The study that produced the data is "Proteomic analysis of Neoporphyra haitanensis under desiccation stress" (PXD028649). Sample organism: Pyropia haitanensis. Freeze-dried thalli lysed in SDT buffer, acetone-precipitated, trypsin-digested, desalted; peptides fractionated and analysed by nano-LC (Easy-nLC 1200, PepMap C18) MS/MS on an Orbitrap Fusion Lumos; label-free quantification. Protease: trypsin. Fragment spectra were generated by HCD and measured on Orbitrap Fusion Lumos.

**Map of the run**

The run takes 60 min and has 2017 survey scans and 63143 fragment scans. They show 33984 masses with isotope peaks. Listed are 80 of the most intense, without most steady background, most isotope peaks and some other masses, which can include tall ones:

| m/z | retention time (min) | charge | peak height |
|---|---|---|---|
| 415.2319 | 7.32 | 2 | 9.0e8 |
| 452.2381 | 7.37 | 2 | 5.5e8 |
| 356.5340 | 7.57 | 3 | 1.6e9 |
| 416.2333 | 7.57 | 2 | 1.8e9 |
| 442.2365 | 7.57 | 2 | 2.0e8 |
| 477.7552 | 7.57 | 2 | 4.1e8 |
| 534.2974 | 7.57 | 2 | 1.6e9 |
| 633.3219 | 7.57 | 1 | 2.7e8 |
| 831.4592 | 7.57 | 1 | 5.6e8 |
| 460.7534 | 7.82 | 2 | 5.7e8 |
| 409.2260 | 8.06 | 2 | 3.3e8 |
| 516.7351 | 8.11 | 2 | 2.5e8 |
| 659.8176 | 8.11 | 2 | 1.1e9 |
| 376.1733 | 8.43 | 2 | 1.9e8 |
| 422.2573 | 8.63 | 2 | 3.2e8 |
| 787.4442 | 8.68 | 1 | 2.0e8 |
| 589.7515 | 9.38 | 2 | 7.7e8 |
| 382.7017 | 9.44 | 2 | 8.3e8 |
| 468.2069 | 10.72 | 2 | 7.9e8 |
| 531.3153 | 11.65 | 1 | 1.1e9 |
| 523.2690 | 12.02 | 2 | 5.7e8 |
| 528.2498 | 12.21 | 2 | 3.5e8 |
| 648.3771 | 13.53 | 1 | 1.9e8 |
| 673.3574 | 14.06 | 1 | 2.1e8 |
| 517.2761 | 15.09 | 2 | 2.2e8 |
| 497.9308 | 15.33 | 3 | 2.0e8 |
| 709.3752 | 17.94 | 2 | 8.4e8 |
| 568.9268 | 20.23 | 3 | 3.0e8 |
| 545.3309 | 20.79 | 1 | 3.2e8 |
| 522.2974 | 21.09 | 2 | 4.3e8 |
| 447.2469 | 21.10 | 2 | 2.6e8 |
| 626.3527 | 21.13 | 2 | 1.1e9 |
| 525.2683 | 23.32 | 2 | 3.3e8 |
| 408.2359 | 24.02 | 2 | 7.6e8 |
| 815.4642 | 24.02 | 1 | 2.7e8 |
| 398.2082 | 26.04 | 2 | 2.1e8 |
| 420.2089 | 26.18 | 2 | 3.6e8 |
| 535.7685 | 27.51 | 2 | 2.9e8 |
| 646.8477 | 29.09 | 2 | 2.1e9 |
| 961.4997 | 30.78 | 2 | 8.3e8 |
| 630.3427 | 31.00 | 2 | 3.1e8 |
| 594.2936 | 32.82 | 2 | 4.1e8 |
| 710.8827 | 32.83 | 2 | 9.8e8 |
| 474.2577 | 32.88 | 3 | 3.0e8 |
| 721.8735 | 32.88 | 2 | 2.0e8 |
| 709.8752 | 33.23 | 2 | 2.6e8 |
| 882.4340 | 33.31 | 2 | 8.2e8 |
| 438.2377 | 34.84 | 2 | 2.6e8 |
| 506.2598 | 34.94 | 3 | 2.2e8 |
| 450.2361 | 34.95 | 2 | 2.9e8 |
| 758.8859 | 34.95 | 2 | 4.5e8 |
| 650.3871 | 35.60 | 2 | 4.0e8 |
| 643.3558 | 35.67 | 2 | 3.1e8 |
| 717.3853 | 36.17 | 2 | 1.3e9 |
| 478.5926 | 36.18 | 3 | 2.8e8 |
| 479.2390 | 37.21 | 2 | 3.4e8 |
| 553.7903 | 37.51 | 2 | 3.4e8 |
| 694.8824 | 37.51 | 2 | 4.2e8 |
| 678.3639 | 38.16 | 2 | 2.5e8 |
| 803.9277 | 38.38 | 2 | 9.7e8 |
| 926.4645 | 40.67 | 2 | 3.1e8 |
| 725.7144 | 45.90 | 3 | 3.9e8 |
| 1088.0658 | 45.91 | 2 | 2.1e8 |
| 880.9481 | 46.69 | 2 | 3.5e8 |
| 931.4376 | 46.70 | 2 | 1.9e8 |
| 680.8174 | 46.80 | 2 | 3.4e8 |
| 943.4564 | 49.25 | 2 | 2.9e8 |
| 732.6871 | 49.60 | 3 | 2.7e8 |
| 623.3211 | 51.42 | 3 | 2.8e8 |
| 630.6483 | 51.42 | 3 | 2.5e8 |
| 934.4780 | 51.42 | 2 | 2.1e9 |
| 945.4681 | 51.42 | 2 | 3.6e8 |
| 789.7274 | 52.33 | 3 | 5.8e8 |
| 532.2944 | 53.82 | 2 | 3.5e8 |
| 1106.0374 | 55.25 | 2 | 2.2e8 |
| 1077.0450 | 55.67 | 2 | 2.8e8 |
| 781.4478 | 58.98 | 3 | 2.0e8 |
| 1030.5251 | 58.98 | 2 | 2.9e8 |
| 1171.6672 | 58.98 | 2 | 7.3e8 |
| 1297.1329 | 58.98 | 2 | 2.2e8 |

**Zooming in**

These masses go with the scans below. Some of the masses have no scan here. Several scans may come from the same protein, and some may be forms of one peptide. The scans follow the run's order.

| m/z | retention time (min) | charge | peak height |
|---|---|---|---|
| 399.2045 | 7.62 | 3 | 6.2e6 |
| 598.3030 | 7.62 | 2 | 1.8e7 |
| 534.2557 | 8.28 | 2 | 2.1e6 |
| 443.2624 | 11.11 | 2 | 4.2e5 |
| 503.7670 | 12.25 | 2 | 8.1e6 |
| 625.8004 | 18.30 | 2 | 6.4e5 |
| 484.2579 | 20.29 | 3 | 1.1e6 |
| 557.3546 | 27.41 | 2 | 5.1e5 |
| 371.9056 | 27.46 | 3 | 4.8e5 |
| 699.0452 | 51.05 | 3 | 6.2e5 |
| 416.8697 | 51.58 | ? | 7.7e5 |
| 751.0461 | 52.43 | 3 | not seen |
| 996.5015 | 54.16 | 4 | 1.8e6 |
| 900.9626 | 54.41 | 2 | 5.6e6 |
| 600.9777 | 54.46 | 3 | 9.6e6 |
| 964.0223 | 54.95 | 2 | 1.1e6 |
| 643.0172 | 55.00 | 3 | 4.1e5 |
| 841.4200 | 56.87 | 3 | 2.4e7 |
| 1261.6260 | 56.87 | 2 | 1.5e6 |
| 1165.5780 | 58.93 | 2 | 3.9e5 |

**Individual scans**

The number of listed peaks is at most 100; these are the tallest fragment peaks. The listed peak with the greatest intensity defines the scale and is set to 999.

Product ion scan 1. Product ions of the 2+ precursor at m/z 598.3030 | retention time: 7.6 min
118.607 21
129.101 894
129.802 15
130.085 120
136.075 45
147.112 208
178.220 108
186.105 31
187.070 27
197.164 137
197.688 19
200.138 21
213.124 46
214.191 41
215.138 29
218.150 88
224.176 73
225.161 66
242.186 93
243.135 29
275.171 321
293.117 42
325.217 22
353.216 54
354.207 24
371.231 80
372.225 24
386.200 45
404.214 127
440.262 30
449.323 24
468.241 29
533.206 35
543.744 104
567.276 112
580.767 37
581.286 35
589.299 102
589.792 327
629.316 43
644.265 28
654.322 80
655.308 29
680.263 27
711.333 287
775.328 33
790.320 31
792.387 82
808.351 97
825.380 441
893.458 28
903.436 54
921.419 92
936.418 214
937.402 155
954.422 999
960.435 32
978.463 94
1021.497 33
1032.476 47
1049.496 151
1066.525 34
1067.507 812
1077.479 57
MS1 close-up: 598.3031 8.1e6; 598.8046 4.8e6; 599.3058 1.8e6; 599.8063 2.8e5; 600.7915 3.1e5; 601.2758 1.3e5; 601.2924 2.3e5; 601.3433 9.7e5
Peak identities: y1-H2O 129.101, y1-NH3 130.085, immonium Y 136.075, y1 147.112, internal-EG 187.070, y2-H2O 200.138, a2 214.191, internal-LE-CO 215.138, y2 218.150, b2-H2O 224.176, b2-NH3 225.161, b2 242.186, internal-LE 243.135, y3 275.171, b3-H2O 353.216, b3-NH3 354.207, b3 371.231, y4-H2O 386.200, y4 404.214, b4-NH3 468.241, y5 567.276, p-H2O²⁺ 589.299, p-NH3²⁺ 589.792, b6 629.316, y6 654.322, y7 711.333, b7 792.387, y8-NH3 808.351, y8 825.380, b8-H2O 903.436, b8 921.419, y9-H2O 936.418, y9-NH3 937.402, y9 954.422, b9-H2O 960.435, b9 978.463, a10 1021.497, b10-NH3 1032.476, b10 1049.496, y10 1067.507
Best hit: KLENGSYEGAK
Match probability: 99%

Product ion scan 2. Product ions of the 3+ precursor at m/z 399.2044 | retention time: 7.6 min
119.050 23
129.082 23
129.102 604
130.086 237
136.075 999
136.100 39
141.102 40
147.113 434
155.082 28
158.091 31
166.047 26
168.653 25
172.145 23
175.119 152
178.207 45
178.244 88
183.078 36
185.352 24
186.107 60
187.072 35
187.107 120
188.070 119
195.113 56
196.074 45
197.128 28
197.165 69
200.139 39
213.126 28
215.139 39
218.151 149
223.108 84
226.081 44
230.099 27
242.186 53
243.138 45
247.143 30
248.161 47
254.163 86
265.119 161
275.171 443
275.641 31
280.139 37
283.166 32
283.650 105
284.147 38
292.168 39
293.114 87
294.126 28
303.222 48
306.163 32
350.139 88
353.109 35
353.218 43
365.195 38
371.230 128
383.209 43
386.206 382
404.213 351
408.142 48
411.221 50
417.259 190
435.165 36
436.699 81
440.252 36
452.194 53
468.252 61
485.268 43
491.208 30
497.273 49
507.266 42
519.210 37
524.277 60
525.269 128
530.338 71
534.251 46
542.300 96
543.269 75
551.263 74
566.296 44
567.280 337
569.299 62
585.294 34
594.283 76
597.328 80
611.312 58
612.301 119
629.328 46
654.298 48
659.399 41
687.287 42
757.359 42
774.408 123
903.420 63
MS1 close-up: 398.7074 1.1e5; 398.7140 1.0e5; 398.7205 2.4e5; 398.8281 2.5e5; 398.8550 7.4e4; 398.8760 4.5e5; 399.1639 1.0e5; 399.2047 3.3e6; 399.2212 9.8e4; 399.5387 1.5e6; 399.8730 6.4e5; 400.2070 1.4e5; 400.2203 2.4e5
The same neutral mass as scan 1, at another charge and at about the same time. The peaks in common include scan 1's b2, b3, b6, y1, y2, y3, y4 and y5.
Peak identities: y1-H2O 129.102, y1-NH3 130.086, immonium Y 136.075, y1 147.113, internal-EG 187.072, y2-H2O 200.139, y2 218.151, b2 242.186, b4²⁺ 243.138, internal-YE-CO 265.119, y3 275.171, y5²⁺ 284.147, internal-YE 293.114, b6-H2O²⁺ 306.163, b3-H2O 353.218, b3 371.230, y4-H2O 386.206, y4 404.213, b4-NH3 468.252, b4 485.268, b5-H2O 524.277, b5-NH3 525.269, y10²⁺ 534.251, b5 542.300, y5 567.280, b6-H2O 611.312, b6-NH3 612.301, b6 629.328, y6 654.298, b8-H2O 903.420
Best hit: KLENGSYEGAK
Match probability: 99%

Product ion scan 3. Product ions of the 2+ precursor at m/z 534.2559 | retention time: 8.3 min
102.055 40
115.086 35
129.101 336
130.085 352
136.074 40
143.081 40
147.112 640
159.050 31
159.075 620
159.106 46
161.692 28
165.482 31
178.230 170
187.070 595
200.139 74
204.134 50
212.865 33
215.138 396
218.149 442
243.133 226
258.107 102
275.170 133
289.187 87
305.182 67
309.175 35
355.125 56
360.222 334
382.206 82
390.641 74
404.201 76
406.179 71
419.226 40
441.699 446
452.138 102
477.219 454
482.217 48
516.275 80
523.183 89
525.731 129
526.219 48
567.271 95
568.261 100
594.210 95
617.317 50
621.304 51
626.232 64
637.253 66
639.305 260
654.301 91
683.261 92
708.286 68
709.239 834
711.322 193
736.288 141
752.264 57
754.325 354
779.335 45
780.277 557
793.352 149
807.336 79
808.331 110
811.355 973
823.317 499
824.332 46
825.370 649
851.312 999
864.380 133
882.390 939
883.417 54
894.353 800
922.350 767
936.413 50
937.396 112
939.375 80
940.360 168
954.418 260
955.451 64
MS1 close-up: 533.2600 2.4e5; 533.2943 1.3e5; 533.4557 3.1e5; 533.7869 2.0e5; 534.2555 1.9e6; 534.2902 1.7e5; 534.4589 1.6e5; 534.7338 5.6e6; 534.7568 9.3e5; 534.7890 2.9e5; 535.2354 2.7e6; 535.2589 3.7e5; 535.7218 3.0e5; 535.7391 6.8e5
Compared with scan 2, this peptide measures about 128.09 Da lighter. The peaks in common include that scan's y1, y2, y3, y5 and y6. Moved by the same mass: that scan's b3 to 243.133 (b2 here).
Peak identities: immonium E 102.055, y1-H2O 129.101, y1-NH3 130.085, immonium Y 136.074, y1 147.112, y2-H2O 200.139, a2 215.138, y2 218.149, b2 243.133, internal-EGA 258.107, y3 275.170, p-NH3²⁺ 525.731, y5 567.271, y6 654.301, y7 711.322, y8-NH3 808.331, y8 825.370, y9-H2O 936.413, y9-NH3 937.396, y9 954.418
Best hit: LENGSYEGAK
Match probability: 99%

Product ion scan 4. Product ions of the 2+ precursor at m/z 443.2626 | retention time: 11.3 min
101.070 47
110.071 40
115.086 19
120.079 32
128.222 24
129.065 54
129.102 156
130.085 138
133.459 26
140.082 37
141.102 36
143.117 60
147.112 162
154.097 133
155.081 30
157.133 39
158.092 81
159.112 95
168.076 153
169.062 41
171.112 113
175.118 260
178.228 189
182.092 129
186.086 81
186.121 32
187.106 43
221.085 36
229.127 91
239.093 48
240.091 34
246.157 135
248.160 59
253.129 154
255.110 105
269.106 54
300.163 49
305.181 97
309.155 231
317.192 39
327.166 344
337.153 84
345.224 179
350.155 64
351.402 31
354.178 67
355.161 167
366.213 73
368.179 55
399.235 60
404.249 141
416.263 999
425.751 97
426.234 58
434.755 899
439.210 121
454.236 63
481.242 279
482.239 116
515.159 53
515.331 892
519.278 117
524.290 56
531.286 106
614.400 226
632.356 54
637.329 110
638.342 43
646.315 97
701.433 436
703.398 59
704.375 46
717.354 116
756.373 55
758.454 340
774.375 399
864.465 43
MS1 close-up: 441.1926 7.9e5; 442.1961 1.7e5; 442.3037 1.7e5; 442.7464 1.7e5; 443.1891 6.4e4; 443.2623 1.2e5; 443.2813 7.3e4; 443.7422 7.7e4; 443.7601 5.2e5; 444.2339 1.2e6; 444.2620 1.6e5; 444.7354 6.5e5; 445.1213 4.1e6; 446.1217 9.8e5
Peak identities: none made
Best hit: no reliable match

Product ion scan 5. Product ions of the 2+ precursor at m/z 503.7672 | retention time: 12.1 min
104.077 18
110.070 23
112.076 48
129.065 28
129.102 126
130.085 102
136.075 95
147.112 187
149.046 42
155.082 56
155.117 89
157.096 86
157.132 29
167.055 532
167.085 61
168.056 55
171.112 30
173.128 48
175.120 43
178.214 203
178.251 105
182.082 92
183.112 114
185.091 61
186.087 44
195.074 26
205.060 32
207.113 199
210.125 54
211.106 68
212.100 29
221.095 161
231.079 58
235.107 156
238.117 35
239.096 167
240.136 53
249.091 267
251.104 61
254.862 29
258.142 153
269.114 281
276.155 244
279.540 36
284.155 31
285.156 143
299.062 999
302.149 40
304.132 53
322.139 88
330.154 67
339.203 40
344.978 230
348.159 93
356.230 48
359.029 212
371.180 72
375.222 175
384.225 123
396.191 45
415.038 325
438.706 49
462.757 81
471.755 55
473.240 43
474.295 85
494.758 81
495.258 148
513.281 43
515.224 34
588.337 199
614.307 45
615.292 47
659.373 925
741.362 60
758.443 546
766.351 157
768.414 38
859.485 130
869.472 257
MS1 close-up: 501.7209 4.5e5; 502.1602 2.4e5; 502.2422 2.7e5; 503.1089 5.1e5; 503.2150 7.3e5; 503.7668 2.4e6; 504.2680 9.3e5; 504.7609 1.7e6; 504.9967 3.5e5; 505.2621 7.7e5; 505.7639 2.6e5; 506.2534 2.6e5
Peak identities: y1-H2O 129.102, y1-NH3 130.085, y1 147.112, b2-CH4SO 185.091, a2 221.095, b2-H2O 231.079, b2 249.091, y2-H2O 258.142, y2 276.155, internal-VAN 285.156, b3-H2O 330.154, b3 348.159, y3 375.222, internal-VANV 384.225, y4 474.295, p-H2O²⁺ 494.758, p-NH3²⁺ 495.258, b5-H2O 515.224, y5 588.337, y6 659.373, y7 758.443, y8 859.485
Best hit: M[Oxidation]TVANVVEK
Match probability: 99%

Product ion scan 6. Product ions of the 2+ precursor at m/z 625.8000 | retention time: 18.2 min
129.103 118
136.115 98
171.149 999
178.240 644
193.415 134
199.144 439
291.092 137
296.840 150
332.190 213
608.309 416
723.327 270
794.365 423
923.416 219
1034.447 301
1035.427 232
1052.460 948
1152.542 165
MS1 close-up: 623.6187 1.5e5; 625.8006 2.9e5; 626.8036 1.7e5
Peak identities: y1-H2O 129.103, a2 171.149, b2 199.144, y3 332.190, y5 608.309, y6 723.327, y7 794.365, y8 923.416, y9-H2O 1034.447, y9-NH3 1035.427, y9 1052.460
Best hit: VVEEADFENAK
Match probability: 99%

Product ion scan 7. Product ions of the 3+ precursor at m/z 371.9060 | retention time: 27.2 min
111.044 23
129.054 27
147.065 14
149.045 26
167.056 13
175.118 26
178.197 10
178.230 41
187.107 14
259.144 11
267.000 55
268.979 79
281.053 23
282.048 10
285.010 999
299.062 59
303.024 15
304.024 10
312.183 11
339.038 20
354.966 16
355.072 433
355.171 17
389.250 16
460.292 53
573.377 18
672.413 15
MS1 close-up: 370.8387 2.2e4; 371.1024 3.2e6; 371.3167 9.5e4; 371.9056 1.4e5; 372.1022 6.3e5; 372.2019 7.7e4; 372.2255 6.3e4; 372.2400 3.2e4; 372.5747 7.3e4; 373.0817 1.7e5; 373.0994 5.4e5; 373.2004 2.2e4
Peak identities: y1 175.118, y2-NH3 259.144, y3 389.250, y4 460.292, y5 573.377
Best hit: KTPTIIALTR
Match probability: 90%

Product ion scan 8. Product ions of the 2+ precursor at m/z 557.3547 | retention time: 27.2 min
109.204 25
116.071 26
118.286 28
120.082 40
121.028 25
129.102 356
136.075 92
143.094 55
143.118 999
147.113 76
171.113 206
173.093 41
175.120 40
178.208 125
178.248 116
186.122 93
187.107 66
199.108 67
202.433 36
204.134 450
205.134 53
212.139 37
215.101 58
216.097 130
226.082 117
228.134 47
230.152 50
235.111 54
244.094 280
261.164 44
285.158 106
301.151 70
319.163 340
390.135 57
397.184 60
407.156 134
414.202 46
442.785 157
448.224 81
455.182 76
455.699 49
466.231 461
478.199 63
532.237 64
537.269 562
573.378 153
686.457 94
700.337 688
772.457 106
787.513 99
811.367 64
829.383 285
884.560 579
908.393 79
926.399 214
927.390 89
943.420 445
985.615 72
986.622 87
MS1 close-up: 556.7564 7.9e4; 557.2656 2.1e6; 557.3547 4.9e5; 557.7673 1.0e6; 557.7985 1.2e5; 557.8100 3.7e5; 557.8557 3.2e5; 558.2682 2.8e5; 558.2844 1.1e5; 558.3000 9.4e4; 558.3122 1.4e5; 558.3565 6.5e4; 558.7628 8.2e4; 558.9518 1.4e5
Peak identities: y1 175.120, b2-H2O 212.139, b2 230.152, y8²⁺ 442.785, y5 573.378, y6 686.457, y7 787.513, y8 884.560, y9 985.615, y9+i 986.622
Best hit: KTPTIIALTR
Match probability: 90%
Likely also present: GLNEYAFDGK (2+, m/z 557.27): y1 147.113, b2 171.113, b3 285.158, y3 319.163, b4 414.202, y4 466.231, y5 537.269, y6 700.337, y7 829.383, y8 943.420

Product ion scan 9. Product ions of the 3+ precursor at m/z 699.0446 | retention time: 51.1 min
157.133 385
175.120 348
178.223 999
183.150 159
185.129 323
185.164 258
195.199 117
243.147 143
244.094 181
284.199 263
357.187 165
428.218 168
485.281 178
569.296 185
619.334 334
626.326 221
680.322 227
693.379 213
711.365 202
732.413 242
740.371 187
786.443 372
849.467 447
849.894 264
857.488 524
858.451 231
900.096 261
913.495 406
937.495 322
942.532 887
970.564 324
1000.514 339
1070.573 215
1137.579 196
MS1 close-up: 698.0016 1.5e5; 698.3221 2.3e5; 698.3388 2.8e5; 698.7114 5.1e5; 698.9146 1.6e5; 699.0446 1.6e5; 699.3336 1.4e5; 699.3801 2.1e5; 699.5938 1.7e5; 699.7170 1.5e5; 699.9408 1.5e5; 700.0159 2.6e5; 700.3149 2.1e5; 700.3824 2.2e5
Peak identities: a2 157.133, y1 175.120, b2 185.129, y5²⁺ 243.147, b3 284.199, y5 485.281, y11²⁺ 569.296, y9 913.495, y10 1000.514, y11 1137.579
Best hit: AIVLDVAGAFHSPLM[Oxidation]APAAAR via the M+1 peak
Match probability: 90%

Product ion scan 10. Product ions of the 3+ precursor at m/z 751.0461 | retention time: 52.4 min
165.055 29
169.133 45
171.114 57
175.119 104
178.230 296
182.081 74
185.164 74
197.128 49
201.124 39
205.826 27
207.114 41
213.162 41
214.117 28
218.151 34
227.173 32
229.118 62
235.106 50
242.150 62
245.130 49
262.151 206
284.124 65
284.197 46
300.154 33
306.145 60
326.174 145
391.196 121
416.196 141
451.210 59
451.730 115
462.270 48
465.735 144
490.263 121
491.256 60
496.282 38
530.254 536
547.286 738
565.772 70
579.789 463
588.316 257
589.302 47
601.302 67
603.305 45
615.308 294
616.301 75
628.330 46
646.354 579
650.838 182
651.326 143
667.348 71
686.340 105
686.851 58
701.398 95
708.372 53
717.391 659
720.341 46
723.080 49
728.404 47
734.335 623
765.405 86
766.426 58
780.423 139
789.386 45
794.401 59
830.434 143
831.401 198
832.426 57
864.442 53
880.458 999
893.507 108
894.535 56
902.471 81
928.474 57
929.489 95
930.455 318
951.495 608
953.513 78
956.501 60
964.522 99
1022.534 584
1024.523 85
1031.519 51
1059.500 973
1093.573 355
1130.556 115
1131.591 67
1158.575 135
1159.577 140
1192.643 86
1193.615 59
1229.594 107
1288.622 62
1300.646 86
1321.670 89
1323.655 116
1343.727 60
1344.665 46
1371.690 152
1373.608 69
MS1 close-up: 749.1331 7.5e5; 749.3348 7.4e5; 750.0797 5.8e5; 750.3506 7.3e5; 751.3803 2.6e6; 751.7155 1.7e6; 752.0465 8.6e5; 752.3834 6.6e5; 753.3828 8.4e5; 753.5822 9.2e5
Peak identities: internal-PV-CO 169.133, internal-VA 171.114, y1 175.119, internal-PV 197.128, internal-VE-CO 201.124, internal-VE 229.118, internal-VAA 242.150, y2-NH3 245.130, y2 262.151, internal-PAD 284.124, internal-AAY 306.145, internal-PVE 326.174, y3 391.196, b7²⁺ 416.196, b3 451.210, b8²⁺ 465.735, y4 490.263, internal-PVEVA 496.282, b9²⁺ 530.254, y5 547.286, b10²⁺ 579.789, y12-NH3²⁺ 588.316, b5-H2O 601.302, b11²⁺ 615.308, y6 646.354, b12²⁺ 650.838, b13²⁺ 686.340, y7 717.391, b6 734.335, b15-H2O²⁺ 794.401, b7 831.401, y8 880.458, b8 930.455, y9 951.495, y10 1022.534, b9 1059.500, y11 1093.573, b10 1158.575, b10+i 1159.577, y12 1192.643, b11 1229.594, b12 1300.646, y13 1321.670, b13 1371.690
Best hit: MYRPADPVEVAAAYAVGVESR
Match probability: 99%

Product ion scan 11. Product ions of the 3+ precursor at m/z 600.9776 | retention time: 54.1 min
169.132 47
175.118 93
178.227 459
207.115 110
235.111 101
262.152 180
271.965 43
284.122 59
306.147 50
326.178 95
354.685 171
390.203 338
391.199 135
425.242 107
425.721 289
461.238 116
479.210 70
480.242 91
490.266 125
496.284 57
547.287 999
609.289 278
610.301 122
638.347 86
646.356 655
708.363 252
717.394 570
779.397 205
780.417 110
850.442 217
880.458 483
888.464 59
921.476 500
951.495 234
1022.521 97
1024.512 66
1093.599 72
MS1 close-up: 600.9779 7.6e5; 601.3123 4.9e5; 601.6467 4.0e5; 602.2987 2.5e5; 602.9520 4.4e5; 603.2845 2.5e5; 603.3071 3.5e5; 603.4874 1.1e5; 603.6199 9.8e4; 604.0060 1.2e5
Against scan 10, this peptide measures about 450.21 Da lighter. Recurring here: scan 10's y3, y4, y5, y6, y7, y8, y9 and y10. Shifted by that mass: scan 10's b6 to 284.122 (b3 here), b8 to 480.242 (b5 here), b9 to 609.289 (b6 here), b10 to 708.363 (b7 here), b11 to 779.397 (b8 here).
Peak identities: y1 175.118, internal-AY-CO 207.115, internal-AY 235.111, y2 262.152, b3 284.122, internal-AAY 306.147, y3 391.199, internal-PVEV 425.242, b5 480.242, y4 490.266, y5 547.287, b6 609.289, y6 646.356, b7 708.363, y7 717.394, b8 779.397, b9 850.442, y8 880.458, b10 921.476, y9 951.495, y10 1022.521
Best hit: PADPVEVAAAYAVGVESR
Match probability: 99%

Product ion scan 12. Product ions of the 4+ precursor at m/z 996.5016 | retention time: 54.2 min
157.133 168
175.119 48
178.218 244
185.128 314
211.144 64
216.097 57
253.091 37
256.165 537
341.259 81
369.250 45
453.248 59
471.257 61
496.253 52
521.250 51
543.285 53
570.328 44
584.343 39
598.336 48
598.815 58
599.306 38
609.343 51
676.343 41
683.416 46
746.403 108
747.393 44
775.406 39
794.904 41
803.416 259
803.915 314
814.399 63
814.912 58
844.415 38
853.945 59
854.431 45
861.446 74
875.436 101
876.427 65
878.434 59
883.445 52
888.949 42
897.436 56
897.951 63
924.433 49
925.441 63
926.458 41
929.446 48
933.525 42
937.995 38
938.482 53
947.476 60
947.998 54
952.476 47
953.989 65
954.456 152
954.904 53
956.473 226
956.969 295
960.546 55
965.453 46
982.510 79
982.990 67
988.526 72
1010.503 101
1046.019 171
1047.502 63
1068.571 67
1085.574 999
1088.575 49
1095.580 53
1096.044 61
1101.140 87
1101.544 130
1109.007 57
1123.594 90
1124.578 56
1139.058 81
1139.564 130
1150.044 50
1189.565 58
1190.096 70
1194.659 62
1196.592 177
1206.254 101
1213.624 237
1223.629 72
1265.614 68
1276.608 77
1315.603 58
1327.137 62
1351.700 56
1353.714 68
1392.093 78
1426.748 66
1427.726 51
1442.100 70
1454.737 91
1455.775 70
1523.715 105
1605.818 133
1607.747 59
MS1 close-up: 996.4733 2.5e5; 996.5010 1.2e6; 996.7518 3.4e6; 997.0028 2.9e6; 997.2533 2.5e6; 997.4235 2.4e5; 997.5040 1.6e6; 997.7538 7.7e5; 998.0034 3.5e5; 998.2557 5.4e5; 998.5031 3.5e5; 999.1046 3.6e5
Peak identities: none made
Best hit: unknown

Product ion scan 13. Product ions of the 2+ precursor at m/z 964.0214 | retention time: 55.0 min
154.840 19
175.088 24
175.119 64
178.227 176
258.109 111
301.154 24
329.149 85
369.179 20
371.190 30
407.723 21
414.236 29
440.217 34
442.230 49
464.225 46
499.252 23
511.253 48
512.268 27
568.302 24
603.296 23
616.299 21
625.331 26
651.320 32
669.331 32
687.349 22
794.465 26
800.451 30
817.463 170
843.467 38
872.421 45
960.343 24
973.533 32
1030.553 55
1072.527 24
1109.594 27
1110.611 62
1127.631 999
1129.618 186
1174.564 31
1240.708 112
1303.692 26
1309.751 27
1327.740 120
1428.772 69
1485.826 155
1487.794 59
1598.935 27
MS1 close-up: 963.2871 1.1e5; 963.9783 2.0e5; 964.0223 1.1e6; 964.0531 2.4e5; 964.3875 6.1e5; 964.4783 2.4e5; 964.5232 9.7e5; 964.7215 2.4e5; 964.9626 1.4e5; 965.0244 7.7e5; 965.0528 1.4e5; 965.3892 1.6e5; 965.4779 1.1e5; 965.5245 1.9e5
Peak identities: y1 175.119, b3 258.109, a4 301.154, b4 329.149, internal-DAAL 371.190, a5 414.236, b5 442.230, b6 499.252, b8-H2O 669.331, y7 817.463, y11-NH3 1110.611, y11 1127.631, y12 1240.708, y13-H2O 1309.751, y13 1327.740, y14 1428.772, y15 1485.826
Best hit: ADAALGTSLPGGVPLSTLMR
Match probability: 99%

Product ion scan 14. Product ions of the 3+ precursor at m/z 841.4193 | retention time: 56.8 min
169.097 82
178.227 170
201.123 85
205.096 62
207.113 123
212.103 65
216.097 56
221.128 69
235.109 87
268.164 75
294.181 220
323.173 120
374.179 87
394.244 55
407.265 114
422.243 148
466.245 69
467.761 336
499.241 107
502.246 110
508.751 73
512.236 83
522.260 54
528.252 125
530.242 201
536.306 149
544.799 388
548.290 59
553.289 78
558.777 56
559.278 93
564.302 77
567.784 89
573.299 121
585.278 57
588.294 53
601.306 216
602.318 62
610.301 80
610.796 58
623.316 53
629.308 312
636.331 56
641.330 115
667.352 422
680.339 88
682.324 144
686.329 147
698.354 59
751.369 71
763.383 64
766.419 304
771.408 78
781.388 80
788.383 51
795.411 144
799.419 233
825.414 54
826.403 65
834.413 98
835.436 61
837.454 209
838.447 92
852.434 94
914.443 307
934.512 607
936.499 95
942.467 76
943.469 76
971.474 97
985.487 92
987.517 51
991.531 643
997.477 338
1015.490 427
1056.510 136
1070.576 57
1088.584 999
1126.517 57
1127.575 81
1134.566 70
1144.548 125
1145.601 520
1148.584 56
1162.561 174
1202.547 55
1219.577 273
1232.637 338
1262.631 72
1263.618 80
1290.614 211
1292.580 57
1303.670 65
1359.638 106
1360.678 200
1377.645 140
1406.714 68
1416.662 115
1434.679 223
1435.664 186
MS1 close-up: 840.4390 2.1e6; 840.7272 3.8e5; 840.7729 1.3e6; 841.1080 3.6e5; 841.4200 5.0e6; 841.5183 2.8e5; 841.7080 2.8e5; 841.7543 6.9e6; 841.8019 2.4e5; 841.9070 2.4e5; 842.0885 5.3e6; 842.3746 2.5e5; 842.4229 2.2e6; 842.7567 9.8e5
Peak identities: none made
Best hit: unassigned

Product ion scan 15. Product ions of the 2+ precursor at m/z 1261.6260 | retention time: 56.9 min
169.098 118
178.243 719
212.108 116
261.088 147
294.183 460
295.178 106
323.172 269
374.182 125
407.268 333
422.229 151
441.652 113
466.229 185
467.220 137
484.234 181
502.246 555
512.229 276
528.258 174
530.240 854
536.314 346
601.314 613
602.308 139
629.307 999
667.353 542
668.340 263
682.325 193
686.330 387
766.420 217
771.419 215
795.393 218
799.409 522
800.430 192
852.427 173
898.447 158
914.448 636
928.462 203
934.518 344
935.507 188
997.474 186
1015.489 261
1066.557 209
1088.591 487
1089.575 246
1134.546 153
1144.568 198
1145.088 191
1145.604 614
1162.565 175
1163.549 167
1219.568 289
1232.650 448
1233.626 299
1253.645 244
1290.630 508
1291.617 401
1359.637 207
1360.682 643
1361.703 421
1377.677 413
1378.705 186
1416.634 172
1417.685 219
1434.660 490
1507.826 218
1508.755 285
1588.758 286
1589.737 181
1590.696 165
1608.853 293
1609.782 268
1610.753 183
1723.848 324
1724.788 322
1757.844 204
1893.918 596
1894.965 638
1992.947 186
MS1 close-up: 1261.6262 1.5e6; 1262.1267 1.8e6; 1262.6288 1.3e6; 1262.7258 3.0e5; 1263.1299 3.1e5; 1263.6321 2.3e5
Peak identities: none made
Best hit: none found

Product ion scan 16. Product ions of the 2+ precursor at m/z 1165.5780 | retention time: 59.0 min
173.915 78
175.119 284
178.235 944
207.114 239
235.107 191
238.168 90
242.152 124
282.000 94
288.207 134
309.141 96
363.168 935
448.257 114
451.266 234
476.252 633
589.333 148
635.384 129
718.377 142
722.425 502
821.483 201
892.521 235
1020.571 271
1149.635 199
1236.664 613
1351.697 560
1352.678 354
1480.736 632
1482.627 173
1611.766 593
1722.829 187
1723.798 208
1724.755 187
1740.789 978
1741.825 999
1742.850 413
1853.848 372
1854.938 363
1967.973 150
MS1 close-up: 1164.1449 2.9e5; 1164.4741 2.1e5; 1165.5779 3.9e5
Peak identities: y1 175.119, a2 207.114, b2 235.107, internal-QL 242.152, y2 288.207, b3 363.168, a4 448.257, y3 451.266, b4 476.252, b5 589.333, y5 635.384, b6 718.377, y6 722.425, y7 821.483, y8 892.521, y9 1020.571, y10 1149.635, y11 1236.664, y12 1351.697, y13 1480.736, y14 1611.766, y15-H2O 1722.829, y15-NH3 1723.798, y15 1740.789
Best hit: SFQLIEMEDSEQAVSALYLR via the M+1 peak
Match probability: 99%

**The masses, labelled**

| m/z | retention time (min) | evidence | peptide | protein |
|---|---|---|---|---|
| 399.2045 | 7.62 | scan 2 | KLENGSYEGAK | Uncharacterized protein (A0ACC3CFC2) |
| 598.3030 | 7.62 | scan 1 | KLENGSYEGAK | Uncharacterized protein (A0ACC3CFC2) |
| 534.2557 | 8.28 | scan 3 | LENGSYEGAK | Uncharacterized protein (A0ACC3CFC2) |
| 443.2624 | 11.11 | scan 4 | unlabelled | - |
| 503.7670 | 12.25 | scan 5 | M[Oxidation]TVANVVEK | Uncharacterized protein (A0ACC3CFC2) |
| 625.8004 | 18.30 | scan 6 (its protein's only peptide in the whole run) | VVEEADFENAK | Uncharacterized protein (A0ACC3BZ77) (rests on one peptide) |
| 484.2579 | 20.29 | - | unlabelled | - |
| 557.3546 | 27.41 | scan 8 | KTPTIIALTR | Uncharacterized protein (A0ACC3CFC2) |
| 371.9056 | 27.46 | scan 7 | KTPTIIALTR | Uncharacterized protein (A0ACC3CFC2) |
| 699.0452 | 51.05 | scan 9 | AIVLDVAGAFHSPLM[Oxidation]APAAAR via the M+1 peak | Uncharacterized protein (A0ACC3BLK1) |
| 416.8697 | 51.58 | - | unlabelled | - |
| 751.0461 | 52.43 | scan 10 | MYRPADPVEVAAAYAVGVESR | Uncharacterized protein (A0ACC3CFC2) |
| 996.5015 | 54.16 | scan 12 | unlabelled | - |
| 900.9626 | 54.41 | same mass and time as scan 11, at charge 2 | PADPVEVAAAYAVGVESR | Uncharacterized protein (A0ACC3CFC2) |
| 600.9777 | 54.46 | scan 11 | PADPVEVAAAYAVGVESR | Uncharacterized protein (A0ACC3CFC2) |
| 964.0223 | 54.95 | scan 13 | ADAALGTSLPGGVPLSTLMR | Uncharacterized protein (A0ACC3BLK1) |
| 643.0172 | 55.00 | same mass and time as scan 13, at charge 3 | ADAALGTSLPGGVPLSTLMR | Uncharacterized protein (A0ACC3BLK1) |
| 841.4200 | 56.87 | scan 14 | unlabelled | - |
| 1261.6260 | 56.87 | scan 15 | unlabelled | - |
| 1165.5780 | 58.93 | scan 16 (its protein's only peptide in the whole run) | SFQLIEMEDSEQAVSALYLR via the M+1 peak | Uncharacterized protein (A0ACC3BQS2) (rests on one peptide) |

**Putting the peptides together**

- Scans 1, 2, 3, 5, 7, 8, 10 and 11: 6 peptides of Uncharacterized protein (I4F81_011448, A0ACC3CFC2, Pyropia yezoensis). These scans cover residues 562-592, 597-607 and 721-729 of its 733 residues.
- Scans 9 and 13: 2 peptides of Uncharacterized protein (I4F81_001388, A0ACC3BLK1, Pyropia yezoensis). These scans cover residues 367-386 and 493-513 of its 613 residues.